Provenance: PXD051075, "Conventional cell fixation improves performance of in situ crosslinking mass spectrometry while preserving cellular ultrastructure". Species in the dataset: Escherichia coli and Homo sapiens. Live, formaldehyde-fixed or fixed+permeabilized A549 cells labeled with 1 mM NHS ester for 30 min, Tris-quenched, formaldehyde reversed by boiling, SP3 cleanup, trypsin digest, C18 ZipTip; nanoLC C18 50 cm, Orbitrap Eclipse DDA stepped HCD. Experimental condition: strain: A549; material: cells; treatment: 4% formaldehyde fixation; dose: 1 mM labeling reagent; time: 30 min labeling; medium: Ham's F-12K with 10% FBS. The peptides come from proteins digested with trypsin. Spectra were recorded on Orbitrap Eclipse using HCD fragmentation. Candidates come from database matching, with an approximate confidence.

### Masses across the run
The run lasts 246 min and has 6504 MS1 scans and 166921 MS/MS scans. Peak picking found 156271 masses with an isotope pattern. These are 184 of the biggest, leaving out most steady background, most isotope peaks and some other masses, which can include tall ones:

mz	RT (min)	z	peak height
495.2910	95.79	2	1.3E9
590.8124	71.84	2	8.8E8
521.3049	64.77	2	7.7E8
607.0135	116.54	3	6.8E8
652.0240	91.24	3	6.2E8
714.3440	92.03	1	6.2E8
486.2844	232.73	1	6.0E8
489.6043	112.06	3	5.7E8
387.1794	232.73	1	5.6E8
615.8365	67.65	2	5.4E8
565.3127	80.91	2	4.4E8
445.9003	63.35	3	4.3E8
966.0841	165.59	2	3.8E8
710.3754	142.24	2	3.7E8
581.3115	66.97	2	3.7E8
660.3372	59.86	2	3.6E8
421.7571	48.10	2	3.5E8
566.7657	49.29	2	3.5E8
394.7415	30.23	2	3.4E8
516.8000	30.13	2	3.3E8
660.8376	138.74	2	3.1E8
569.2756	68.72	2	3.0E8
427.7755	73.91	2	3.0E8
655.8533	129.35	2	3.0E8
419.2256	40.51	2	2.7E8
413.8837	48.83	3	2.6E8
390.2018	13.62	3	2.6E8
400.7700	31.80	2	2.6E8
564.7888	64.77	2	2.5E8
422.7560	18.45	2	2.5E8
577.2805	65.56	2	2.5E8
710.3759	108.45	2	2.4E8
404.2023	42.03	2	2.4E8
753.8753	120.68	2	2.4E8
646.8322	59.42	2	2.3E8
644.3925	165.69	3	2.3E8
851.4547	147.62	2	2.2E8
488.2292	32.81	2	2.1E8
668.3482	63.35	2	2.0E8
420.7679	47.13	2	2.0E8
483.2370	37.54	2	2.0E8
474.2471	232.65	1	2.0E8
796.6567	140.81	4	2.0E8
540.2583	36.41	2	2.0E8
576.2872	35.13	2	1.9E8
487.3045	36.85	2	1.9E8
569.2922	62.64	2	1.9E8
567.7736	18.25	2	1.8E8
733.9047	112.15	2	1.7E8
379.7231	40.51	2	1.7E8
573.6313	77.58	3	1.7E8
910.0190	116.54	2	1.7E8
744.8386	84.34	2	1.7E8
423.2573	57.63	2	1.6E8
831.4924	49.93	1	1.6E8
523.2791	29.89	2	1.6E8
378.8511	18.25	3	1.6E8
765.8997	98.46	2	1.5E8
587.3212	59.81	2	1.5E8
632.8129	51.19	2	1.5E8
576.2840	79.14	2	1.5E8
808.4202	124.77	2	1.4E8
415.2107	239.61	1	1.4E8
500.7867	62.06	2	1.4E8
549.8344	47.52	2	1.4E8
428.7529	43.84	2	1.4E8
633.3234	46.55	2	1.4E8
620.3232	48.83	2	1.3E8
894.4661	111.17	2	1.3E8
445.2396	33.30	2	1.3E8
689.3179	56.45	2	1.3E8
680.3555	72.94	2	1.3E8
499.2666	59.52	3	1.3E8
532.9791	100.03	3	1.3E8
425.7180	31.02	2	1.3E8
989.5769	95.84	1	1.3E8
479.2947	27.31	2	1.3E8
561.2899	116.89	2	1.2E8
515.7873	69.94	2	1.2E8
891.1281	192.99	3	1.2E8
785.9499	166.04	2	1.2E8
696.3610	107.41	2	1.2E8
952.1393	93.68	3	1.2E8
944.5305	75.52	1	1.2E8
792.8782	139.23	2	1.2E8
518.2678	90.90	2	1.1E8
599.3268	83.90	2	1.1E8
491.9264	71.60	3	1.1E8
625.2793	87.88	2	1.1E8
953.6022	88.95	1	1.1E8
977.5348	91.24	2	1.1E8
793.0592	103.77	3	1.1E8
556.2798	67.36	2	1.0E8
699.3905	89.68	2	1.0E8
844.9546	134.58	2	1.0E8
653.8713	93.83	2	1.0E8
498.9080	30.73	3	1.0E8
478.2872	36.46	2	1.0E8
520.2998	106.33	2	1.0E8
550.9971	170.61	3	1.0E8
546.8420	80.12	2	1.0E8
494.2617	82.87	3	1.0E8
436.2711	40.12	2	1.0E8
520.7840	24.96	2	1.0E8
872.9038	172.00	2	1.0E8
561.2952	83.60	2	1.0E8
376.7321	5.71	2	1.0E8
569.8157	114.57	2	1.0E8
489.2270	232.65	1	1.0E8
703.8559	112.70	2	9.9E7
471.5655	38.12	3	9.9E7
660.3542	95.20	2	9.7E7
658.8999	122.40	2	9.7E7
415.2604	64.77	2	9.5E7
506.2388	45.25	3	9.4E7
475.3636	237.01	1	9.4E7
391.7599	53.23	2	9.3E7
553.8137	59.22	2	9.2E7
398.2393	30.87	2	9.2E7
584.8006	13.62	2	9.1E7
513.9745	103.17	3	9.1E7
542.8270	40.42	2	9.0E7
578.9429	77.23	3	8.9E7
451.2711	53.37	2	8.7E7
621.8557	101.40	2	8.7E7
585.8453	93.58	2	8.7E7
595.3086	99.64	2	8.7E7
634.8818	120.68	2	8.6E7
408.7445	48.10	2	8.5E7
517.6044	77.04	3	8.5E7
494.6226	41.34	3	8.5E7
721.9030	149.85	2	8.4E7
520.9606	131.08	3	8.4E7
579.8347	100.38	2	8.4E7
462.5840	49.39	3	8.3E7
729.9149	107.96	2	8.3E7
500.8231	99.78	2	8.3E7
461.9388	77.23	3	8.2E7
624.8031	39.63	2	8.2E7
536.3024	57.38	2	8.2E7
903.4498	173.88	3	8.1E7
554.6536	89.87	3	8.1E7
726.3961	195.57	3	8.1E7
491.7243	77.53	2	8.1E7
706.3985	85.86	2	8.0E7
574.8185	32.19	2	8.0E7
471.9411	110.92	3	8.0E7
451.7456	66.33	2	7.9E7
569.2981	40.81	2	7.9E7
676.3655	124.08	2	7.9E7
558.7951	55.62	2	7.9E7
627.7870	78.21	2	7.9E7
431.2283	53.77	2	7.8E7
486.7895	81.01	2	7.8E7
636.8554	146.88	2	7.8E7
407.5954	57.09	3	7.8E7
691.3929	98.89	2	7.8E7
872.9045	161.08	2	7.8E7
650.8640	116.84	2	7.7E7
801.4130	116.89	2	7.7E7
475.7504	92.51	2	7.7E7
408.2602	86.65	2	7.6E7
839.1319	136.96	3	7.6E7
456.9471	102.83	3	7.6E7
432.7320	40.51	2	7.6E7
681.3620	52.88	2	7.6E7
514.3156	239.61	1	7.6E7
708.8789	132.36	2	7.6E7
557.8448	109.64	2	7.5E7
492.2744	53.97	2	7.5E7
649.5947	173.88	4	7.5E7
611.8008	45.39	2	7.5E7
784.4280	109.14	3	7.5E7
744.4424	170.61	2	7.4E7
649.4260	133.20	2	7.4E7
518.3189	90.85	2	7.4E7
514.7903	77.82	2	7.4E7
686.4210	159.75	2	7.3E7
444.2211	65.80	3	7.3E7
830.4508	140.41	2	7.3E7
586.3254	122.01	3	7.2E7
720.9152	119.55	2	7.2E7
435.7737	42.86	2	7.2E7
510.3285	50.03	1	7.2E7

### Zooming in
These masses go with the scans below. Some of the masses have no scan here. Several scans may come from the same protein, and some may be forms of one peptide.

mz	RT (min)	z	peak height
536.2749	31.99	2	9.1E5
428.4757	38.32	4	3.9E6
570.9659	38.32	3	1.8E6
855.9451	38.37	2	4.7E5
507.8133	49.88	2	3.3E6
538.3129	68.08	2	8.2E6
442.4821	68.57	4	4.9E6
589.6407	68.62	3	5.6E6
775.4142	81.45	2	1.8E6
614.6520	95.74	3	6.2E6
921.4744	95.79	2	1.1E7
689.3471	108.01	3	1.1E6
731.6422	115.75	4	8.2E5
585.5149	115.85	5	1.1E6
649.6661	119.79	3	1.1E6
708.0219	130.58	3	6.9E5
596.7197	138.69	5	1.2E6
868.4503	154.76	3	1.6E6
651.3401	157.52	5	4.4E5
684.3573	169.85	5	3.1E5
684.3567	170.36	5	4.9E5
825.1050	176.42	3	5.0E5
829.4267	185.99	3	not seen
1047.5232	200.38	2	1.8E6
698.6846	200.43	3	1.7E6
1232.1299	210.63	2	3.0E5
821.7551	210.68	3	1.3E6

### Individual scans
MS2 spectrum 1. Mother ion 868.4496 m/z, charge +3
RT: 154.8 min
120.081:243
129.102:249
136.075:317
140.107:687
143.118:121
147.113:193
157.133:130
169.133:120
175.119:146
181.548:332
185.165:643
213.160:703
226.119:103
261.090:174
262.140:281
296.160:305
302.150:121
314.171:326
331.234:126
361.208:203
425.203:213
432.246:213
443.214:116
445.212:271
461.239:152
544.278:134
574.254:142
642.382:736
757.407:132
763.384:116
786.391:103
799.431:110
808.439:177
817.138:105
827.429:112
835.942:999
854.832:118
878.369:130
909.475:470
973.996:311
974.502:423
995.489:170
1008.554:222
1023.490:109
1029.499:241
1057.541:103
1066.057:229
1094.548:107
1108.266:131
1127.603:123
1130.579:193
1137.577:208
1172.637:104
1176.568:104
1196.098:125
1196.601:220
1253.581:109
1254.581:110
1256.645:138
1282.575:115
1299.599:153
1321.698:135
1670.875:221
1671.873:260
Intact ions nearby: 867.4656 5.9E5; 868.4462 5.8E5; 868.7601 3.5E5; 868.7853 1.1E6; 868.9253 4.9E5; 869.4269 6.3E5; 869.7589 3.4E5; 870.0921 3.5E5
Sequence: VLMEK(+56.03)EFPGFLENQKDPLAVDK
Conf.: 90%
Competing matches: none close
Annotated peaks:
* 835.942 = y15^2
* 642.382 = y6
* 213.160 = b2
* 185.165 = a2
* 909.475 = y16^2
* 974.502 = y17^2 isotope
* 314.171 = internal-EK(+56.03)
* 973.996 = y17^2
* 296.160 = internal-EK(+56.03)-18
* 262.140 = y2
* 445.212 = internal-MEK(+56.03)
* 1671.873 = y15 isotope
* 129.102 = y1-18
* 120.081 = immonium F
* 1066.057 = y18^2
* 1670.875 = y15
* 1196.601 = y20^2 isotope
* 425.203 = internal-EK(+56.03)E-18
* 432.246 = y4
* 361.208 = y3
* 147.113 = y1
* 1130.579 = y19^2
* 261.090 = internal-ME
* 461.239 = internal-K(+56.03)EF
* 574.254 = internal-MEK(+56.03)E
* 1256.645 = y11
* 544.278 = b9^2
* 757.407 = y7
* 1196.098 = y20^2
* 1127.603 = y10
* 302.150 = internal-FPG
* 443.214 = internal-EK(+56.03)E
* 827.429 = y15-17^2
* 1057.541 = y18-17^2

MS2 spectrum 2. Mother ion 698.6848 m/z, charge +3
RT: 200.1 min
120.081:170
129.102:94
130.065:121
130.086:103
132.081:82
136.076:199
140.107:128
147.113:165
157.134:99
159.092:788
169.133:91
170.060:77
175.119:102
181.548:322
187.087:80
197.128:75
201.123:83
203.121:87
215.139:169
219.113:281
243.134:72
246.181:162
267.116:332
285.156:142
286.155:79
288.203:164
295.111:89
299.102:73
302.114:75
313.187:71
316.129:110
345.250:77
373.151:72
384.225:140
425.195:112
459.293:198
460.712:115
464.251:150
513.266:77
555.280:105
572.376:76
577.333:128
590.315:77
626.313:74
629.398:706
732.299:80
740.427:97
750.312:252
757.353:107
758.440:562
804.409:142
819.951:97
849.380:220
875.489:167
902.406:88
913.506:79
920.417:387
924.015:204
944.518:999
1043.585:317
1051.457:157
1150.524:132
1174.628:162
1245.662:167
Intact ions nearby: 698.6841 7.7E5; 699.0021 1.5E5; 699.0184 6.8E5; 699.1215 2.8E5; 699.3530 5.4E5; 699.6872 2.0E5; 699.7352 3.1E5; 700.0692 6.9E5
Sequence: YMN(+0.98)SGPVVAMVWEGLNVVK
Conf.: 90%
Competing matches: none close
Annotated peaks:
* 944.518 = y8
* 159.092 = immonium W
* 629.398 = y6
* 758.440 = y7
* 920.417 = b9
* 267.116 = a2
* 1043.585 = y9
* 750.312 = b7
* 849.380 = b8
* 136.076 = immonium Y
* 459.293 = y4
* 1245.662 = y11
* 147.113 = y1
* 246.181 = y2
* 1174.628 = y10
* 1051.457 = b10
* 464.251 = y8-17^2
* 285.156 = internal-GLN
* 384.225 = internal-GLNV
* 1150.524 = b11
* 316.129 = internal-WE
* 130.086 = y1-17
* 740.427 = y7-18
* 129.102 = y1-18
* 169.133 = internal-PV-28
* 295.111 = b2
* 902.406 = b9-18
* 732.299 = b7-18
* 286.155 = internal-VW
* 345.250 = y3
* 572.376 = y5
* 197.128 = internal-PV
* 373.151 = internal-WEG
* 313.187 = internal-NVV

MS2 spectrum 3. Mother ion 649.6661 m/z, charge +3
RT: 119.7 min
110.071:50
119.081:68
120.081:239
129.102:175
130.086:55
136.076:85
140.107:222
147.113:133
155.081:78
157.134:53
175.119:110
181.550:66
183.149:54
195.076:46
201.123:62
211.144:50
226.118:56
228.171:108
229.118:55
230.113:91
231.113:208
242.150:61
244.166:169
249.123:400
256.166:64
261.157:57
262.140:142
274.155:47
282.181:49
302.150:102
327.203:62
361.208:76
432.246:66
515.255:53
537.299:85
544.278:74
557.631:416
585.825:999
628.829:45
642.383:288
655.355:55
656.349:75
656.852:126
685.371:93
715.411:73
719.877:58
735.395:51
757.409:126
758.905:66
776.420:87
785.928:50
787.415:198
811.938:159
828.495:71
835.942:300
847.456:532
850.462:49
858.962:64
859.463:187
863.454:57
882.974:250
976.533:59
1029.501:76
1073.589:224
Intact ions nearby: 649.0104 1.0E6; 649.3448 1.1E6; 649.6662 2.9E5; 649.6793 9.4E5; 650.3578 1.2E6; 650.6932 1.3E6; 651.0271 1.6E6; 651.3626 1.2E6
Compared with scan 1, the neutral mass is about 656.35 Da lighter. Shared peaks include that scan's y1, y2, y3, y4, y6, y7 and y15^2.
Sequence: EFPGFLENQKDPLAVDK
Conf.: 99%
Competing matches: none close
Annotated peaks:
* 557.631 = y15^3
* 249.123 = a2
* 835.942 = y15^2
* 642.383 = y6
* 120.081 = immonium F
* 787.415 = y14^2
* 129.102 = y1-18
* 262.140 = y2
* 147.113 = y1
* 757.409 = y7
* 302.150 = internal-FPG
* 685.371 = y12^2
* 361.208 = y3
* 544.278 = internal-PGFLE
* 432.246 = y4
* 758.905 = y13^2
* 130.086 = y1-17
* 282.181 = internal-PLA
* 628.829 = y11^2

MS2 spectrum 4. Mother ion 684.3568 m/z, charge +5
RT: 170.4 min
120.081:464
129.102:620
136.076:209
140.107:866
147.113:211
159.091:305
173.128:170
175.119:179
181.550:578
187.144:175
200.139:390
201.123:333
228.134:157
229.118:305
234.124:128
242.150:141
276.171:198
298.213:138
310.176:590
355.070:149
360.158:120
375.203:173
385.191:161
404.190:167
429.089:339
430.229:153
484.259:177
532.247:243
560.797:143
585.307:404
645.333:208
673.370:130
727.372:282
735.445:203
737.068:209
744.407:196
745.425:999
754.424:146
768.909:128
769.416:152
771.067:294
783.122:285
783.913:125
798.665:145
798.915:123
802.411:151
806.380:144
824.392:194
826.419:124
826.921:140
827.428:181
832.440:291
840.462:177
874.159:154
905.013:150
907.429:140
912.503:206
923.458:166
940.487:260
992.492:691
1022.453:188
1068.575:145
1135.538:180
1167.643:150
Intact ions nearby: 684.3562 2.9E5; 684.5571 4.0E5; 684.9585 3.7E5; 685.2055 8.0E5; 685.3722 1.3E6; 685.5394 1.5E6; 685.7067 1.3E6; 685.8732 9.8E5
Sequence: NIIHGSDSVKSAEK(+56.03)EISLWFKPEELVDYK
Conf.: 20%
Competing matches: NIIHGSDSVK(+56.03)SAEKEISLWFKPEELVDYK (prob. 15%); other (prob. 65%)
The peaks do not settle the modification site.
Annotated peaks, assuming the first:
* 992.492 = y8
* 129.102 = y1-18
* 310.176 = y2
* 120.081 = immonium F
* 200.139 = a2
* 159.091 = immonium W
* 832.440 = y20^3
* 727.372 = y11^2
* 147.113 = y1
* 136.076 = immonium Y
* 824.392 = b8
* 827.428 = y13^2
* 923.458 = b9
* 228.134 = b2
* 430.229 = internal-DSVK
* 806.380 = b8-18
* 560.797 = y9^2
* 826.921 = b15^2 isotope
* 783.913 = y12^2
* 826.419 = b15^2

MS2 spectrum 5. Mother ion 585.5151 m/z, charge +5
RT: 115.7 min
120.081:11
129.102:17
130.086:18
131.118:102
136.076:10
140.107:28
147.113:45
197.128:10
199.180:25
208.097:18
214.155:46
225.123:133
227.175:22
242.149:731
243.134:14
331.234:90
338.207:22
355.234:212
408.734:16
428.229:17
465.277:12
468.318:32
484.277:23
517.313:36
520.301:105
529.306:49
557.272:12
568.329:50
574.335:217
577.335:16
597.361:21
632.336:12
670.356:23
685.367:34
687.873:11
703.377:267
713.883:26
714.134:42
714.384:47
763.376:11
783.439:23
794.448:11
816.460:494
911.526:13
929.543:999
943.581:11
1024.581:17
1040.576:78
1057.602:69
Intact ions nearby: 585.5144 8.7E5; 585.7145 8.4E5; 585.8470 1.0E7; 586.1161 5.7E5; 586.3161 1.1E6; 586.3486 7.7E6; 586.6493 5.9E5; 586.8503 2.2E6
Sequence: ASEEHLKQHYIDLK(+56.03)DRPFFPGLVK
Conf.: 25%
Competing matches: IQLEIYQYEEDILTVLGVLLSDTQK (prob. 20%); other (prob. 55%)
Another sequence also explains some of the peaks.
Annotated peaks, assuming the first:
* 147.113 = y1
* 130.086 = y1-17
* 129.102 = y1-18
* 120.081 = immonium F
* 794.448 = y13^2
* 136.076 = immonium Y

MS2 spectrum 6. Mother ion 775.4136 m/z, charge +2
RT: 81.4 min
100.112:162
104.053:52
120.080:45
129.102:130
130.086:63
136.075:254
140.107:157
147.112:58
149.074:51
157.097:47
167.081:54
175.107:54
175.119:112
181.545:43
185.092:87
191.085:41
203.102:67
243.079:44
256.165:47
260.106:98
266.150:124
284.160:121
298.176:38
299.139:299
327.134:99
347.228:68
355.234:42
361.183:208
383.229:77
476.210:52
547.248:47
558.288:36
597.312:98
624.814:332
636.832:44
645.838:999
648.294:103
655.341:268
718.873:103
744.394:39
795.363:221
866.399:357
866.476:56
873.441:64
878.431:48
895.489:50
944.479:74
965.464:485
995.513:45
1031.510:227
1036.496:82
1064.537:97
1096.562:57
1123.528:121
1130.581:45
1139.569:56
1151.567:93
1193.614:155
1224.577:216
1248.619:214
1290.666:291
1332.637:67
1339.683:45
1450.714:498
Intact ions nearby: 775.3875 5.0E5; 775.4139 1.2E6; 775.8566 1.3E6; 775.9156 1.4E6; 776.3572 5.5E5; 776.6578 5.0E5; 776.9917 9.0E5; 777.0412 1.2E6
Sequence: LPSLGNK(+56.03)EPPGQEK
Conf.: 40%
Competing matches: other (prob. 60%)
Annotated peaks:
* 655.341 = y6
* 129.102 = y1-18
* 718.873 = y13^2
* 1064.537 = y9-18
* 130.086 = y1-17
* 147.112 = y1
* 1139.569 = y10
* 895.489 = b8
* 1339.683 = y12
* 298.176 = b3
* 558.288 = y5

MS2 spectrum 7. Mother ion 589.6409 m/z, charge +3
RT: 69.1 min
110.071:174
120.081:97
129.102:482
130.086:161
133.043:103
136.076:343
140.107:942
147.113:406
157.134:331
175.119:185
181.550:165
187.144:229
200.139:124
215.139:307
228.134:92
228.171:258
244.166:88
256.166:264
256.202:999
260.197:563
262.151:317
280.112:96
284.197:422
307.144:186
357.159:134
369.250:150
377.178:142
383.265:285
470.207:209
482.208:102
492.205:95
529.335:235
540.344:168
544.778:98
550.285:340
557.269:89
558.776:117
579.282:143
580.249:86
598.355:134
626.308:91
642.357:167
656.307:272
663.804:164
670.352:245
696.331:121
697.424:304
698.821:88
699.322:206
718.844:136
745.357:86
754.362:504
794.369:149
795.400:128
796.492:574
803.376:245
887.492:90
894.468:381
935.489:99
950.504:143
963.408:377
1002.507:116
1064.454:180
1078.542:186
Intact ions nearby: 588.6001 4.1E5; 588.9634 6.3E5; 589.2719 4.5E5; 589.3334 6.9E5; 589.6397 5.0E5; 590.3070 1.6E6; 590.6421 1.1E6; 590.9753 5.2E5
Sequence: none found

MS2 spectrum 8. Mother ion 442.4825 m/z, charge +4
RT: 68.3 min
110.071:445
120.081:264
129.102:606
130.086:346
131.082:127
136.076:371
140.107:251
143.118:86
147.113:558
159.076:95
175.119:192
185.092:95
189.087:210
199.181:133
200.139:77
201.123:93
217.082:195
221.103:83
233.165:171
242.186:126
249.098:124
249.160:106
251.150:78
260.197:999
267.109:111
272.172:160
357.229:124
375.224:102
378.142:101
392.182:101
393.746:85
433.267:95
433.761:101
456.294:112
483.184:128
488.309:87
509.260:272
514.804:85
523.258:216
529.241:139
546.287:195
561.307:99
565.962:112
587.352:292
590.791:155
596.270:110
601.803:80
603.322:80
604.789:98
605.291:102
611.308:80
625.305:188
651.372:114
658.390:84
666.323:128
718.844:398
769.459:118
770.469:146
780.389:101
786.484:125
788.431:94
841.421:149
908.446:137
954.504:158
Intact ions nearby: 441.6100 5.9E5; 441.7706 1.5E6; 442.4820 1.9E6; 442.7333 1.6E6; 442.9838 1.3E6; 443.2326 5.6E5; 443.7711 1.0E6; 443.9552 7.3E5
Sequence: ASEEHLK(+56.03)QHYIDLK
Conf.: 75%
Competing matches: other (prob. 25%)
Annotated peaks:
* 260.197 = y2
* 129.102 = y1-18
* 147.113 = y1
* 110.071 = immonium H
* 136.076 = immonium Y
* 130.086 = y1-17
* 529.241 = internal-HYID
* 483.184 = internal-SEEH
* 131.082 = a2
* 242.186 = y2-18
* 651.372 = y5
* 565.962 = y13^3
* 375.224 = y3
* 392.182 = internal-YID
* 159.076 = b2
* 788.431 = y6
* 488.309 = y4

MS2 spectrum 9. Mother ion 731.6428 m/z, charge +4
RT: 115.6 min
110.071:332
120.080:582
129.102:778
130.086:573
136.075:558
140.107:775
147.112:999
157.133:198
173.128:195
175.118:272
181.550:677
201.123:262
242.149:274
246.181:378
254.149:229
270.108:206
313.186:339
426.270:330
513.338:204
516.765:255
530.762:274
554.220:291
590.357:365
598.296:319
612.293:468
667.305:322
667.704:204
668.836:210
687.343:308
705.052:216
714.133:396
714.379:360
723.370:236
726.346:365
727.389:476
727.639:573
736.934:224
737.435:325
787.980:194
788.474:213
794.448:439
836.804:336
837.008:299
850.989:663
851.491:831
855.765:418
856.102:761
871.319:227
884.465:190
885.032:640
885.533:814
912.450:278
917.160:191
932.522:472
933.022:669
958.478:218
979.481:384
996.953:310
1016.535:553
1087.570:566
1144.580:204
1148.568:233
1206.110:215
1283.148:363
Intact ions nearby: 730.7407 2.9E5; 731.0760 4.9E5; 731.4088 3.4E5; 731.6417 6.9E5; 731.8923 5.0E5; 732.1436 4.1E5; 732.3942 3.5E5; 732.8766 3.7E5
Sequence: ASEEHLKQHYIDLK(+56.03)DRPFFPGLVK
Conf.: 35%
Competing matches: other (prob. 65%)
Annotated peaks:
* 147.112 = y1
* 851.491 = y14^2 isotope
* 129.102 = y1-18
* 856.102 = b21^3 isotope
* 933.022 = y15^2 isotope
* 850.989 = y14^2
* 120.080 = immonium F
* 130.086 = y1-17
* 727.639 = parent-17^4 isotope
* 136.075 = immonium Y
* 727.389 = parent-17^4
* 932.522 = y15^2
* 612.293 = b10^2
* 794.448 = y13^2
* 855.765 = b21^3
* 246.181 = y2
* 726.346 = b12^2
* 1283.148 = b21^2
* 110.071 = immonium H
* 737.435 = y12^2 isotope
* 667.305 = b6
* 554.220 = b5
* 530.762 = b9^2
* 736.934 = y12^2
* 1206.110 = b19^2
* 668.836 = b11^2
* 270.108 = b3-18
* 513.338 = y5
* 667.704 = y16^3

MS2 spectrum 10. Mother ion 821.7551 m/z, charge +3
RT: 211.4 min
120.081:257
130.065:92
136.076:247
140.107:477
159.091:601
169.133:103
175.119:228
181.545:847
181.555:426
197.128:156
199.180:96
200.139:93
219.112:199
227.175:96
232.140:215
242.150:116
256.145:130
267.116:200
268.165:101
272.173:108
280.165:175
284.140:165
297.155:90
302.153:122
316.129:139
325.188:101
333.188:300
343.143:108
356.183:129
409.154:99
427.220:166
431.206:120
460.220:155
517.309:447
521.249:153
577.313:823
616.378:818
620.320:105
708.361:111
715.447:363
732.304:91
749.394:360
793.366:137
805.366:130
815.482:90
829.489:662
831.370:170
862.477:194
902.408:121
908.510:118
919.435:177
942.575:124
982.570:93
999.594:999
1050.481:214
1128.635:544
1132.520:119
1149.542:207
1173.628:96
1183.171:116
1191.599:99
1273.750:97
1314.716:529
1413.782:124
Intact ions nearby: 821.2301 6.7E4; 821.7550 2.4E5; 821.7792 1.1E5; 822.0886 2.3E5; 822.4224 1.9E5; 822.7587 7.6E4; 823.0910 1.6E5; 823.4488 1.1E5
Sequence: YMNSGPVVAMVWEGLNVVK(+56.03)TGR
Conf.: 90%
Competing matches: none close
Annotated peaks:
* 999.594 = y9
* 616.378 = y5
* 829.489 = y7
* 159.091 = immonium W
* 1128.635 = y10
* 1314.716 = y11
* 517.309 = y4
* 715.447 = y6
* 333.188 = y3
* 136.076 = immonium Y
* 175.119 = y1
* 232.140 = y2
* 1050.481 = b10
* 1149.542 = b11
* 267.116 = a2
* 919.435 = b9
* 831.370 = b8-17
* 197.128 = internal-PV
* 316.129 = internal-WE
* 942.575 = y8
* 1413.782 = y12
* 302.153 = internal-VAM
* 902.408 = b9-17
* 1132.520 = b11-17
* 169.133 = internal-PV-28
* 409.154 = b3
* 982.570 = y9-17
* 732.304 = b7-17

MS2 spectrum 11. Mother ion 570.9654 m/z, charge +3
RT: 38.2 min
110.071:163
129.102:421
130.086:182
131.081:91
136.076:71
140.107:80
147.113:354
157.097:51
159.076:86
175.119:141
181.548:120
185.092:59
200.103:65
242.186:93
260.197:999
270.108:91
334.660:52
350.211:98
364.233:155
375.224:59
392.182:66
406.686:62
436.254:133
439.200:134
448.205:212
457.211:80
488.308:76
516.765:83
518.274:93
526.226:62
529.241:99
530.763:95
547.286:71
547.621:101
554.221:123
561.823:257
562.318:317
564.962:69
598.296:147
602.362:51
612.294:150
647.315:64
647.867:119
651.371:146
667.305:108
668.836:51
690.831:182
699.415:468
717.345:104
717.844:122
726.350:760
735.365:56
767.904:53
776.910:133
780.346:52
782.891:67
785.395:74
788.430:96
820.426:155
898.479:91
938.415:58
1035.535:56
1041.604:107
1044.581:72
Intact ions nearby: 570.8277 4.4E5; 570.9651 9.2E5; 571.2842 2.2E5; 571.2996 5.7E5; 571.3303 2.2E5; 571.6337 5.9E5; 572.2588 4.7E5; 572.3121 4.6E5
Sequence: ASEEHLKQHYIDLK
Conf.: 99%
Competing matches: none close
Annotated peaks:
* 260.197 = y2
* 726.350 = b12^2
* 129.102 = y1-18
* 147.113 = y1
* 130.086 = y1-17
* 110.071 = immonium H
* 820.426 = y13^2
* 612.294 = b10^2
* 651.371 = y5
* 776.910 = y12^2
* 554.221 = b5
* 717.844 = b12-18^2 isotope
* 647.867 = y10^2
* 667.305 = b6
* 717.345 = b12-18^2
* 547.621 = y13^3 isotope
* 529.241 = internal-HYID
* 788.430 = y6
* 530.763 = b9^2
* 242.186 = y2-18
* 518.274 = y12^3
* 131.081 = a2
* 898.479 = y7-18
* 270.108 = b3-18
* 159.076 = b2
* 488.308 = y4
* 1044.581 = y8
* 136.076 = immonium Y
* 547.286 = y13^3
* 564.962 = parent-18^3
* 782.891 = b13^2
* 392.182 = internal-YID
* 526.226 = a5
* 375.224 = y3
* 767.904 = y12-18^2
* 668.836 = b11^2

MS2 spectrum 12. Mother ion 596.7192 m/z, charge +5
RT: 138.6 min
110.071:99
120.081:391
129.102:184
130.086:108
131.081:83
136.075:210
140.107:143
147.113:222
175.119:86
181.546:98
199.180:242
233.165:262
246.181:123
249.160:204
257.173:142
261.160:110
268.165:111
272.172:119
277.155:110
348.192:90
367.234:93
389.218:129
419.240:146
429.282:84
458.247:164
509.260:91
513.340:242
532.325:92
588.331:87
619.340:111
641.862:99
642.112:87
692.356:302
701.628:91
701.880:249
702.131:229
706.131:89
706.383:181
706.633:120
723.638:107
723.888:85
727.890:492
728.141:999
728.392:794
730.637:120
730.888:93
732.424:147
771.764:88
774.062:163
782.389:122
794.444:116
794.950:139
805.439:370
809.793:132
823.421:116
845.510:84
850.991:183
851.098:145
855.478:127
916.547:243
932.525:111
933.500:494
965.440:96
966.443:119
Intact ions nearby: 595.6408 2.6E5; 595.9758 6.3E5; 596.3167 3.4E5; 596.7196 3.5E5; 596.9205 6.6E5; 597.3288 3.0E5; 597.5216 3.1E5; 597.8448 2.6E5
Sequence: ASEEHLK(+56.03)QHYIDLK(+56.03)DRPFFPGLVK
Conf.: 35%
Competing matches: other (prob. 65%)
Annotated peaks:
* 120.081 = immonium F
* 513.340 = y5
* 147.113 = y1
* 136.075 = immonium Y
* 129.102 = y1-18
* 850.991 = y14^2
* 774.062 = b18^3
* 257.173 = y5^2
* 794.950 = y13^2 isotope
* 246.181 = y2
* 794.444 = y13^2
* 268.165 = internal-PGL
* 932.525 = y15^2
* 130.086 = y1-17
* 110.071 = immonium H
* 367.234 = internal-PGLV
* 771.764 = y18^3
* 588.331 = y10^2
* 131.081 = a2

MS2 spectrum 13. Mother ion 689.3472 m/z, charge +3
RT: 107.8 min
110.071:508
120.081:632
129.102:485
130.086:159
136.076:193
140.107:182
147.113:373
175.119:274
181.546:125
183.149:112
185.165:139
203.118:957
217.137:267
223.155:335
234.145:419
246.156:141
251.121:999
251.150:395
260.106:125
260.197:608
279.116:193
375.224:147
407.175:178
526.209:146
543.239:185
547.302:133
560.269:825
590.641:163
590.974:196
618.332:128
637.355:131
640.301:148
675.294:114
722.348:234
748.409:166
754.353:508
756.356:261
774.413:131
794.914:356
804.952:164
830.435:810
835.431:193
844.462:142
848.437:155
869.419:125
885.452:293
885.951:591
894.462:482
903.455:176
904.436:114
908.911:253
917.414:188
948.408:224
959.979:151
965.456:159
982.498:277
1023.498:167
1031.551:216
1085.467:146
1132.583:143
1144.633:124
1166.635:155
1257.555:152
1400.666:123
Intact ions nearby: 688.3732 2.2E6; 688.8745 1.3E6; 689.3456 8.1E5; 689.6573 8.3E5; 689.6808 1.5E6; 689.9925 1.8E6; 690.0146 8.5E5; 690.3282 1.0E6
Sequence: FMQASEDLLKEHYVDLK
Conf.: 99%
Competing matches: none close
Annotated peaks:
* 251.121 = a2
* 830.435 = y14^2
* 120.081 = immonium F
* 260.197 = y2
* 885.951 = y15-17^2
* 110.071 = immonium H
* 129.102 = y1-18
* 894.462 = y15^2
* 147.113 = y1
* 794.914 = y13^2
* 885.452 = y7-18
* 1031.551 = y8
* 136.076 = immonium Y
* 279.116 = b2
* 407.175 = b3
* 903.455 = y7
* 130.086 = y1-17
* 959.979 = y16^2
* 375.224 = y3
* 637.355 = y5
* 774.413 = y6
* 260.106 = internal-MQ
* 1144.633 = y9
Likely co-fragmented peptide: HLNEIDLFHC(+57.02)IDPNDSK [z=3] - y2 234.145, b2 251.150, y5 560.269, y6 675.294, b6 722.348, b7 835.431, y8 948.408, b8 982.498, y9 1085.467

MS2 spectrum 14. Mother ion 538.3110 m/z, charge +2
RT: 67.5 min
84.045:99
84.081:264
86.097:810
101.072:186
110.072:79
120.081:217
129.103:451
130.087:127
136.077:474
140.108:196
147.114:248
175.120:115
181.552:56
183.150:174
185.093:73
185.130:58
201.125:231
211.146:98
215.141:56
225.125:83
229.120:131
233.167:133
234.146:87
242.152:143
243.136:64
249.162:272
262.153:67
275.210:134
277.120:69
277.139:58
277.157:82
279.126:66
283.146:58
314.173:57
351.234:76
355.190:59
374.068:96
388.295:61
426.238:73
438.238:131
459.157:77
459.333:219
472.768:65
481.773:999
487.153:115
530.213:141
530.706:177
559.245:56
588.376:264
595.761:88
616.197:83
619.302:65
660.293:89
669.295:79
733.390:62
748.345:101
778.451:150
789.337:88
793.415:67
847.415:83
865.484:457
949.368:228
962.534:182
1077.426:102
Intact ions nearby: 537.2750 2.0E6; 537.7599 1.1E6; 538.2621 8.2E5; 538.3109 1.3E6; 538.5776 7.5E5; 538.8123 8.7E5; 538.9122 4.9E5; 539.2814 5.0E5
Sequence: LPSGK(+56.03)VGFSK
Conf.: 85%
Competing matches: other (prob. 15%)
Annotated peaks:
* 481.773 = y9^2
* 86.097 = immonium L/I
* 865.484 = y8
* 129.103 = y1-18
* 84.081 = immonium K-17
* 147.114 = y1
* 120.081 = immonium F
* 962.534 = y9
* 183.150 = a2
* 778.451 = y7
* 438.238 = y4
* 130.087 = y1-17
* 211.146 = b2
* 234.146 = y2
* 426.238 = internal-PSGK(+56.03)
* 472.768 = y9-18^2

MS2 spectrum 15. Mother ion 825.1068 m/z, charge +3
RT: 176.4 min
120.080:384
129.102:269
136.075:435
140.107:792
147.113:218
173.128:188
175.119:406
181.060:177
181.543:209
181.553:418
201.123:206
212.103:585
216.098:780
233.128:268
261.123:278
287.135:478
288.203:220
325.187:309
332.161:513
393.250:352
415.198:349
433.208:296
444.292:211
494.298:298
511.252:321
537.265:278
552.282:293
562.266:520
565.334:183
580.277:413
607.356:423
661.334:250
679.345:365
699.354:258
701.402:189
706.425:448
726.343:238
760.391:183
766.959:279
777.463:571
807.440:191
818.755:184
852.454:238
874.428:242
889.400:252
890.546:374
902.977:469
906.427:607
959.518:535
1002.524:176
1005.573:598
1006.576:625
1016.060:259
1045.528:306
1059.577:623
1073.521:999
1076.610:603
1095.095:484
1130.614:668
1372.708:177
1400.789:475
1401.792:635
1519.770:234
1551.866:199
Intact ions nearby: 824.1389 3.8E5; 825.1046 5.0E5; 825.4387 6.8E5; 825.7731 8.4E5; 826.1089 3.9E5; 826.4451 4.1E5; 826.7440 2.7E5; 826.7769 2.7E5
Sequence: DRPFMGGQK(+56.03)PNLADLAVYGVLR
Conf.: 90%
Competing matches: none close
Annotated peaks:
* 1073.521 = b9
* 1401.792 = y13 isotope
* 1006.576 = y9 isotope
* 1059.577 = y10-17
* 1076.610 = y10
* 1005.573 = y9
* 777.463 = y7
* 1400.789 = y13
* 706.425 = y6
* 136.075 = immonium Y
* 607.356 = y5
* 175.119 = y1
* 120.080 = immonium F
* 890.546 = y8
* 511.252 = internal-PNLAD
* 325.187 = internal-PNL
* 1045.528 = a9
* 537.265 = b9^2
* 699.354 = b12^2
* 889.400 = b8
* 288.203 = y2
* 444.292 = y4

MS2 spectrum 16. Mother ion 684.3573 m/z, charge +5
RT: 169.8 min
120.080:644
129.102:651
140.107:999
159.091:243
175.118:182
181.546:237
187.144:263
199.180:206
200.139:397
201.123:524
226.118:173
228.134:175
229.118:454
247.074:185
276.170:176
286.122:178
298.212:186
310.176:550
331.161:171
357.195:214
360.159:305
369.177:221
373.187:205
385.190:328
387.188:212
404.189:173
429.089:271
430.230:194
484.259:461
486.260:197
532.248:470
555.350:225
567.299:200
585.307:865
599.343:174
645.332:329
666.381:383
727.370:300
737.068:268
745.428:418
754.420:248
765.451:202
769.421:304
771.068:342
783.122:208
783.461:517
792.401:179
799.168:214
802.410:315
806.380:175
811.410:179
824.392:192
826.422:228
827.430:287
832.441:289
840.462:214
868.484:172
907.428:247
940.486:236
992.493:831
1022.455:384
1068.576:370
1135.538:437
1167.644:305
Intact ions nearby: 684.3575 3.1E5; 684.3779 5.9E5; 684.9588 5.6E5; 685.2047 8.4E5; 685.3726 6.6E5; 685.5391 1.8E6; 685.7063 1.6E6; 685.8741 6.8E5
Sequence: NIIHGSDSVKSAEK(+56.03)EISLWFKPEELVDYK
Conf.: 20%
Competing matches: NIIHGSDSVK(+56.03)SAEKEISLWFKPEELVDYK (prob. 15%); other (prob. 65%)
The peaks do not settle the modification site.
Annotated peaks, assuming the first:
* 992.493 = y8
* 129.102 = y1-18
* 120.080 = immonium F
* 310.176 = y2
* 200.139 = a2
* 727.370 = y11^2
* 832.441 = y20^3
* 827.430 = y13^2
* 159.091 = immonium W
* 826.422 = b15^2
* 430.230 = internal-DSVK
* 824.392 = b8
* 228.134 = b2
* 806.380 = b8-18
* 404.189 = b8-17^2

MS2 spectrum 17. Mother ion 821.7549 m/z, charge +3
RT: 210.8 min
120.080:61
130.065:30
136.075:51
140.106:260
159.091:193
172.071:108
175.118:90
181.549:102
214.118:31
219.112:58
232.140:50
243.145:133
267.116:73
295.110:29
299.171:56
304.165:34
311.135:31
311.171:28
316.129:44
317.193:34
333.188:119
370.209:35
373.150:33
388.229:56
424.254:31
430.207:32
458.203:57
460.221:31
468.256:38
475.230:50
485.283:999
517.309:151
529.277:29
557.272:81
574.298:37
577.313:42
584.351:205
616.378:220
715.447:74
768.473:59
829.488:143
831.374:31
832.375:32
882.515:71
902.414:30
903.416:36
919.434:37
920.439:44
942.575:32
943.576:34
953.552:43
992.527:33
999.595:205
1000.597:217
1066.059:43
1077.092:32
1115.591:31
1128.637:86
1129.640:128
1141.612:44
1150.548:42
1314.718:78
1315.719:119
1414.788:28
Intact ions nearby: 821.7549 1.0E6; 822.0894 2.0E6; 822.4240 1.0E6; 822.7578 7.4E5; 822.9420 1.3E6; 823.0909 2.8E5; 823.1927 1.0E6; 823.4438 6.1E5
Same precursor as scan 10. The peaks in common include scan 10's y4, y5, y6, y7, y8, y9, y10 and y11.
Sequence: YMNSGPVVAMVWEGLNVVK(+56.03)TGR
Conf.: 90%
Competing matches: none close
Annotated peaks:
* 616.378 = y5
* 1000.597 = y9 isotope
* 999.595 = y9
* 159.091 = immonium W
* 517.309 = y4
* 829.488 = y7
* 333.188 = y3
* 1315.719 = y11 isotope
* 175.118 = y1
* 1128.637 = y10
* 1314.718 = y11
* 715.447 = y6
* 267.116 = a2
* 136.075 = immonium Y
* 232.140 = y2
* 919.434 = b9
* 943.576 = y8 isotope
* 373.150 = internal-WEG
* 832.375 = b8-17 isotope
* 942.575 = y8
* 831.374 = b8-17
* 902.414 = b9-17
* 295.110 = b2

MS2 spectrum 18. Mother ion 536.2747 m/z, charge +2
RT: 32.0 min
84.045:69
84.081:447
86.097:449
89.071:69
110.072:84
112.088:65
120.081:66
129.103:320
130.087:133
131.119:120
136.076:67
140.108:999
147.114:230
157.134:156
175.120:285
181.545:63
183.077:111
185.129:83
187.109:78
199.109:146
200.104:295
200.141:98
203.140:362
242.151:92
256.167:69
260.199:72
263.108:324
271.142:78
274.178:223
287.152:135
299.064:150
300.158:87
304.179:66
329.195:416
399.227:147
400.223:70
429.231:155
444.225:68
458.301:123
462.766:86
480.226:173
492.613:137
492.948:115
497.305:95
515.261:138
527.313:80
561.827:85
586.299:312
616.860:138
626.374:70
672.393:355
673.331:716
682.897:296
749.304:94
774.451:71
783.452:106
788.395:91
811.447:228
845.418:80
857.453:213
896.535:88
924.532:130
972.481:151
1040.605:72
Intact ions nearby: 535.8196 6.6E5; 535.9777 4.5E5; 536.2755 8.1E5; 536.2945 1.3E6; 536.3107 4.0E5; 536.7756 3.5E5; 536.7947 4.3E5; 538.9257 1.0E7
Sequence: VDK(+56.03)SAADGPR
Conf.: 90%
Competing matches: none close
Annotated peaks:
* 673.331 = y7
* 329.195 = y3
* 586.299 = y6
* 175.120 = y1
* 857.453 = y8
* 429.231 = y8^2
* 972.481 = y9
* 399.227 = b3
* 515.261 = y5
* 187.109 = a2
* 444.225 = y4
* 112.088 = immonium R-17

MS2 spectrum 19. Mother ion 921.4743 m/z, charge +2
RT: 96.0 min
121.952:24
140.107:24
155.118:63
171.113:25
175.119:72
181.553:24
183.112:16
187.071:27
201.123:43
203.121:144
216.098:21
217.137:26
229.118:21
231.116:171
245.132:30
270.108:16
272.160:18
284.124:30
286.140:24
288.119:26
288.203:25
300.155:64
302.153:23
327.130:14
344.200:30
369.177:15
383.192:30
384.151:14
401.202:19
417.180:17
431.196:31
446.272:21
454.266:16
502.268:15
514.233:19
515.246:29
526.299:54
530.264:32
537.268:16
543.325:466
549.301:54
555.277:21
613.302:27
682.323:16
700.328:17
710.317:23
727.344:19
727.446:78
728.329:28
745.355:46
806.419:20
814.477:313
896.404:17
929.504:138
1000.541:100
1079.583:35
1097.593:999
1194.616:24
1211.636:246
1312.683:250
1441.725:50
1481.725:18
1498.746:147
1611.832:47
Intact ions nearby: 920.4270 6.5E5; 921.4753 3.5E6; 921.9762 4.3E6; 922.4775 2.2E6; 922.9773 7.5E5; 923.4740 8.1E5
Sequence: VMLGETNPADSK(+56.03)PGTIR
Conf.: 90%
Competing matches: none close
Annotated peaks:
* 1097.593 = y10
* 543.325 = y5
* 814.477 = y7
* 1312.683 = y12
* 1211.636 = y11
* 231.116 = b2
* 1498.746 = y14
* 203.121 = a2
* 929.504 = y8
* 1000.541 = y9
* 727.446 = y6
* 175.119 = y1
* 300.155 = internal-LGE
* 549.301 = y10^2
* 526.299 = y5-17
* 1441.725 = y13
* 1611.832 = y15
* 745.355 = b7
* 1079.583 = y10-18
* 530.264 = b5
* 431.196 = internal-MLGE
* 284.124 = internal-PAD
* 245.132 = internal-ML
* 344.200 = b3
* 728.329 = b7-17
* 187.071 = internal-GE
* 613.302 = b6-18
* 217.137 = internal-ML-28
* 288.119 = internal-GET
* 171.113 = internal-LG
* 288.203 = y2
* 1194.616 = y11-17
* 302.153 = internal-MLG
* 555.277 = internal-PADSK(+56.03)
* 446.272 = y4
* 216.098 = internal-TN
* 806.419 = y15^2
* 401.202 = internal-LGET
* 1481.725 = y14-17
* 272.160 = internal-SK(+56.03)
* 270.108 = internal-GET-18
* 502.268 = a5

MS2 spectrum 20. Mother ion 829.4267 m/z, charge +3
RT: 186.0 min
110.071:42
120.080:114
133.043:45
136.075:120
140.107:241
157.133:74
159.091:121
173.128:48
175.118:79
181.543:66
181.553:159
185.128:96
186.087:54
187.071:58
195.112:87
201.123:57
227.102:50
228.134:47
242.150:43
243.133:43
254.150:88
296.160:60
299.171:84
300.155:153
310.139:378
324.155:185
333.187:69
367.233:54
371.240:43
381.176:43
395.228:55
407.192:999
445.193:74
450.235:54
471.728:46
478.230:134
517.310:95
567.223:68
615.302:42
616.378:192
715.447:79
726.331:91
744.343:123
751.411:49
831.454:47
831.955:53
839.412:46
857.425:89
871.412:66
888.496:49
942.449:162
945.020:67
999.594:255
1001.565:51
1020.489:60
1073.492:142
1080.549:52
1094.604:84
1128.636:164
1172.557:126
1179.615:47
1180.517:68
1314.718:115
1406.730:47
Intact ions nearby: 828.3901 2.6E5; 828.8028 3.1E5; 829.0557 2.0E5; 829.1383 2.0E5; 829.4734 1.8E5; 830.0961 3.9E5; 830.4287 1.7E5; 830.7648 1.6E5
Sequence: YMHSGPVVAMVWEGLNVVK(+56.03)TGR
Conf.: 90%
Competing matches: none close
Annotated peaks:
* 999.594 = y9
* 616.378 = y5
* 1128.636 = y10
* 942.449 = b9
* 300.155 = internal-EGL
* 1073.492 = b10
* 1172.557 = b11
* 744.343 = b13^2
* 159.091 = immonium W
* 136.075 = immonium Y
* 1314.718 = y11
* 517.310 = y4
* 254.150 = internal-GPV
* 715.447 = y6
* 175.118 = y1
* 333.187 = y3
* 871.412 = b8
* 367.233 = internal-PVVA
* 471.728 = b9^2
* 110.071 = immonium H

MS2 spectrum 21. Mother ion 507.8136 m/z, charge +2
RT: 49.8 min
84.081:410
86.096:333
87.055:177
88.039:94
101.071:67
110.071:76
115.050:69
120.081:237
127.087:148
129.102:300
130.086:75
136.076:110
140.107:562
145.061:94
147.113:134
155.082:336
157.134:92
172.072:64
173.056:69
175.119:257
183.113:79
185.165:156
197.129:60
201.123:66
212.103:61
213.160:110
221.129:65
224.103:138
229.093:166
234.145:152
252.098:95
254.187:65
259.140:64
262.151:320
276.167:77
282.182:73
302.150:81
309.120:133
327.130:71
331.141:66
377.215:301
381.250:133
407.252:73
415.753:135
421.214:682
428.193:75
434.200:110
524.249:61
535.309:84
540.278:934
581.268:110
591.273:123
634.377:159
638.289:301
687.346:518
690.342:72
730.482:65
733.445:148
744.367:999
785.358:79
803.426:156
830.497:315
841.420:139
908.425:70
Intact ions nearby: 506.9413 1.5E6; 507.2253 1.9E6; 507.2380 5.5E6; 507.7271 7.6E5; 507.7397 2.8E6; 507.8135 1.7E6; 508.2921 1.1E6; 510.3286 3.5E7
Sequence: K(+56.03)PVVSTISK
Conf.: 90%
Competing matches: none close
Annotated peaks:
* 84.081 = immonium K-17
* 86.096 = immonium L/I
* 830.497 = y8
* 129.102 = y1-18
* 634.377 = y6
* 234.145 = y2
* 733.445 = y7
* 415.753 = y8^2
* 147.113 = y1
* 381.250 = b3
* 157.134 = a1
* 535.309 = y5
* 130.086 = y1-17
* 282.182 = b2
* 254.187 = a2

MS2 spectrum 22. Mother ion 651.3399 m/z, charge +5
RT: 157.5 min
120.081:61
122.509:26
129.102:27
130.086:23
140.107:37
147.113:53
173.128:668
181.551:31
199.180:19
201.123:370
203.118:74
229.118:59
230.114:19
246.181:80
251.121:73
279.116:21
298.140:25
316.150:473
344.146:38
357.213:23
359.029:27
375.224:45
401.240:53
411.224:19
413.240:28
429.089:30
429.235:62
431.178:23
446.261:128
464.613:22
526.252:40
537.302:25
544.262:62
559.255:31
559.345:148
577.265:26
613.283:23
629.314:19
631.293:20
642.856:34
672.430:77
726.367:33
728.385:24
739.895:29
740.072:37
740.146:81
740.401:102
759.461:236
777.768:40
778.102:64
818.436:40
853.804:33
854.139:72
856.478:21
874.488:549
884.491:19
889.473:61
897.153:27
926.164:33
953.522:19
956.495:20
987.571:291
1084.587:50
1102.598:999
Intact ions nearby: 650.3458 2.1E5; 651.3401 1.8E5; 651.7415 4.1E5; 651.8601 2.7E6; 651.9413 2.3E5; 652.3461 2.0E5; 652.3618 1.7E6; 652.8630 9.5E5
Sequence: FMQASEDLLK(+56.03)EHYVDLKDRPFFAGLVK
Conf.: 30%
Competing matches: FMQASEDLLKEHYVDLK(+56.03)DRPFFAGLVK (prob. 5%); other (prob. 65%)
The peaks do not settle the modification site.
Annotated peaks, assuming the first:
* 246.181 = y2
* 251.121 = a2
* 854.139 = y21^3 isotope
* 778.102 = y19^3 isotope
* 120.081 = immonium F
* 147.113 = y1
* 777.768 = y19^3
* 740.072 = y18^3
* 853.804 = y21^3
* 129.102 = y1-18
* 130.086 = y1-17
* 279.116 = b2
* 884.491 = y15^2

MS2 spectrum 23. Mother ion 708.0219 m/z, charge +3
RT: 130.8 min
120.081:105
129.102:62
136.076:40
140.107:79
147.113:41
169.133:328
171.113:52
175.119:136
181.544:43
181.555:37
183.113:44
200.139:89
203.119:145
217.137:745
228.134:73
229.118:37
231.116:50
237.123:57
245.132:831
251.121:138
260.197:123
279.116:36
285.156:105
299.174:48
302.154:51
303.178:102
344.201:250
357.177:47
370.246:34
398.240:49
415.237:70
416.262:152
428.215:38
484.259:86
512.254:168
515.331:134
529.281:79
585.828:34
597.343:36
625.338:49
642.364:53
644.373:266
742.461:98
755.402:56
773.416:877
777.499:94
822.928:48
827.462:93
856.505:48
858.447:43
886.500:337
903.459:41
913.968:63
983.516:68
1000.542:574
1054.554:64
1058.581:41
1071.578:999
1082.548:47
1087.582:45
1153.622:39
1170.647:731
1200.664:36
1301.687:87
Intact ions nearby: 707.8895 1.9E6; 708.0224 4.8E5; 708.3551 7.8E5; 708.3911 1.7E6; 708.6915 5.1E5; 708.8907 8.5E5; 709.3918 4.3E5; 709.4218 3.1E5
Sequence: FMQASEDLLK(+56.03)EHYVDLK
Conf.: 40%
Competing matches: other (prob. 60%)
Annotated peaks:
* 251.121 = a2
* 260.197 = y2
* 120.081 = immonium F
* 913.968 = y15-17^2
* 129.102 = y1-18
* 822.928 = y13^2
* 1087.582 = y8
* 858.447 = y14^2
* 147.113 = y1
* 903.459 = y7
* 136.076 = immonium Y
* 279.116 = b2
* 1200.664 = y9

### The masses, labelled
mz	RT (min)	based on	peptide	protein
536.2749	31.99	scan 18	VDK(+56.03)SAADGPR	FARSA
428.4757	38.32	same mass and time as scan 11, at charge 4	ASEEHLKQHYIDLK	NME2 (or a close relative)
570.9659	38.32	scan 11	ASEEHLKQHYIDLK	NME2 (or a close relative)
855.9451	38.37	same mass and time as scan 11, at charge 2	ASEEHLKQHYIDLK	NME2 (or a close relative)
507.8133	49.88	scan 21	K(+56.03)PVVSTISK	SLC7A11
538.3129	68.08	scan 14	LPSGK(+56.03)VGFSK	FARSA
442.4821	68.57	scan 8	ASEEHLK(+56.03)QHYIDLK (uncertain)	NME2 (or a close relative), if the peptide is right
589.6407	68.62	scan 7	not assigned	-
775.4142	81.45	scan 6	LPSLGNK(+56.03)EPPGQEK (only a guess)	SLC7A11, if the peptide is right
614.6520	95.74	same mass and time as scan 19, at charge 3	VMLGETNPADSK(+56.03)PGTIR	NME2 (or a close relative)
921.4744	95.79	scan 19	VMLGETNPADSK(+56.03)PGTIR	NME2 (or a close relative)
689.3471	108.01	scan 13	FMQASEDLLKEHYVDLK	NME2 (or a close relative)
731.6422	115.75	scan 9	ASEEHLKQHYIDLK(+56.03)DRPFFPGLVK (only a guess)	NME2 (or a close relative), if the peptide is right
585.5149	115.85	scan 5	ASEEHLKQHYIDLK(+56.03)DRPFFPGLVK (only a guess)	NME2 (or a close relative), if the peptide is right
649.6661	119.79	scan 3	EFPGFLENQKDPLAVDK	S100A10
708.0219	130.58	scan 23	FMQASEDLLK(+56.03)EHYVDLK (only a guess)	NME2 (or a close relative), if the peptide is right
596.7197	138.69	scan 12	ASEEHLK(+56.03)QHYIDLK(+56.03)DRPFFPGLVK (only a guess)	NME2 (or a close relative), if the peptide is right
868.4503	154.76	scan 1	VLMEK(+56.03)EFPGFLENQKDPLAVDK	S100A10
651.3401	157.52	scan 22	FMQASEDLLK(+56.03)EHYVDLKDRPFFAGLVK (only a guess)	NME2 (or a close relative), if the peptide is right
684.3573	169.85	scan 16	NIIHGSDSVKSAEK(+56.03)EISLWFKPEELVDYK (only a guess)	NME2 (or a close relative), if the peptide is right
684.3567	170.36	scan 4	NIIHGSDSVKSAEK(+56.03)EISLWFKPEELVDYK (only a guess)	NME2 (or a close relative), if the peptide is right
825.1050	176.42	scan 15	DRPFMGGQK(+56.03)PNLADLAVYGVLR	PTGES2
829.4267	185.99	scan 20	YMHSGPVVAMVWEGLNVVK(+56.03)TGR	NME2 (or a close relative)
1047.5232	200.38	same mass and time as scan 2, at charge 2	YMN(+0.98)SGPVVAMVWEGLNVVK	NME2 (or a close relative)
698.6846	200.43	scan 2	YMN(+0.98)SGPVVAMVWEGLNVVK	NME2 (or a close relative)
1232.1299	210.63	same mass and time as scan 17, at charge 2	YMNSGPVVAMVWEGLNVVK(+56.03)TGR	NME2 (or a close relative)
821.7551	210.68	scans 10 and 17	YMNSGPVVAMVWEGLNVVK(+56.03)TGR	NME2 (or a close relative)

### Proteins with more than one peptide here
- Scans 1 and 3: 2 peptides of Protein S100-A10 (S100A10, P60903). These scans cover residues 33-54 of its 97 residues.
- Scans 2, 10, 11, 13, 17, 19 and 20: 6 peptides of Isoform 3 of Nucleoside diphosphate kinase B (NME2, P22392-2). These scans cover residues 40-56, 67-105, 158-171 and 182-203 of its 267 residues. Each could also come from a close relative. Scans 4, 5, 8, 9, 12, 16, 22 and 23 may belong here too.
- Scans 14 and 18: 2 peptides of Phenylalanine--tRNA ligase alpha subunit (FARSA, Q9Y285). These scans cover residues 97-106 and 115-124 of its 508 residues.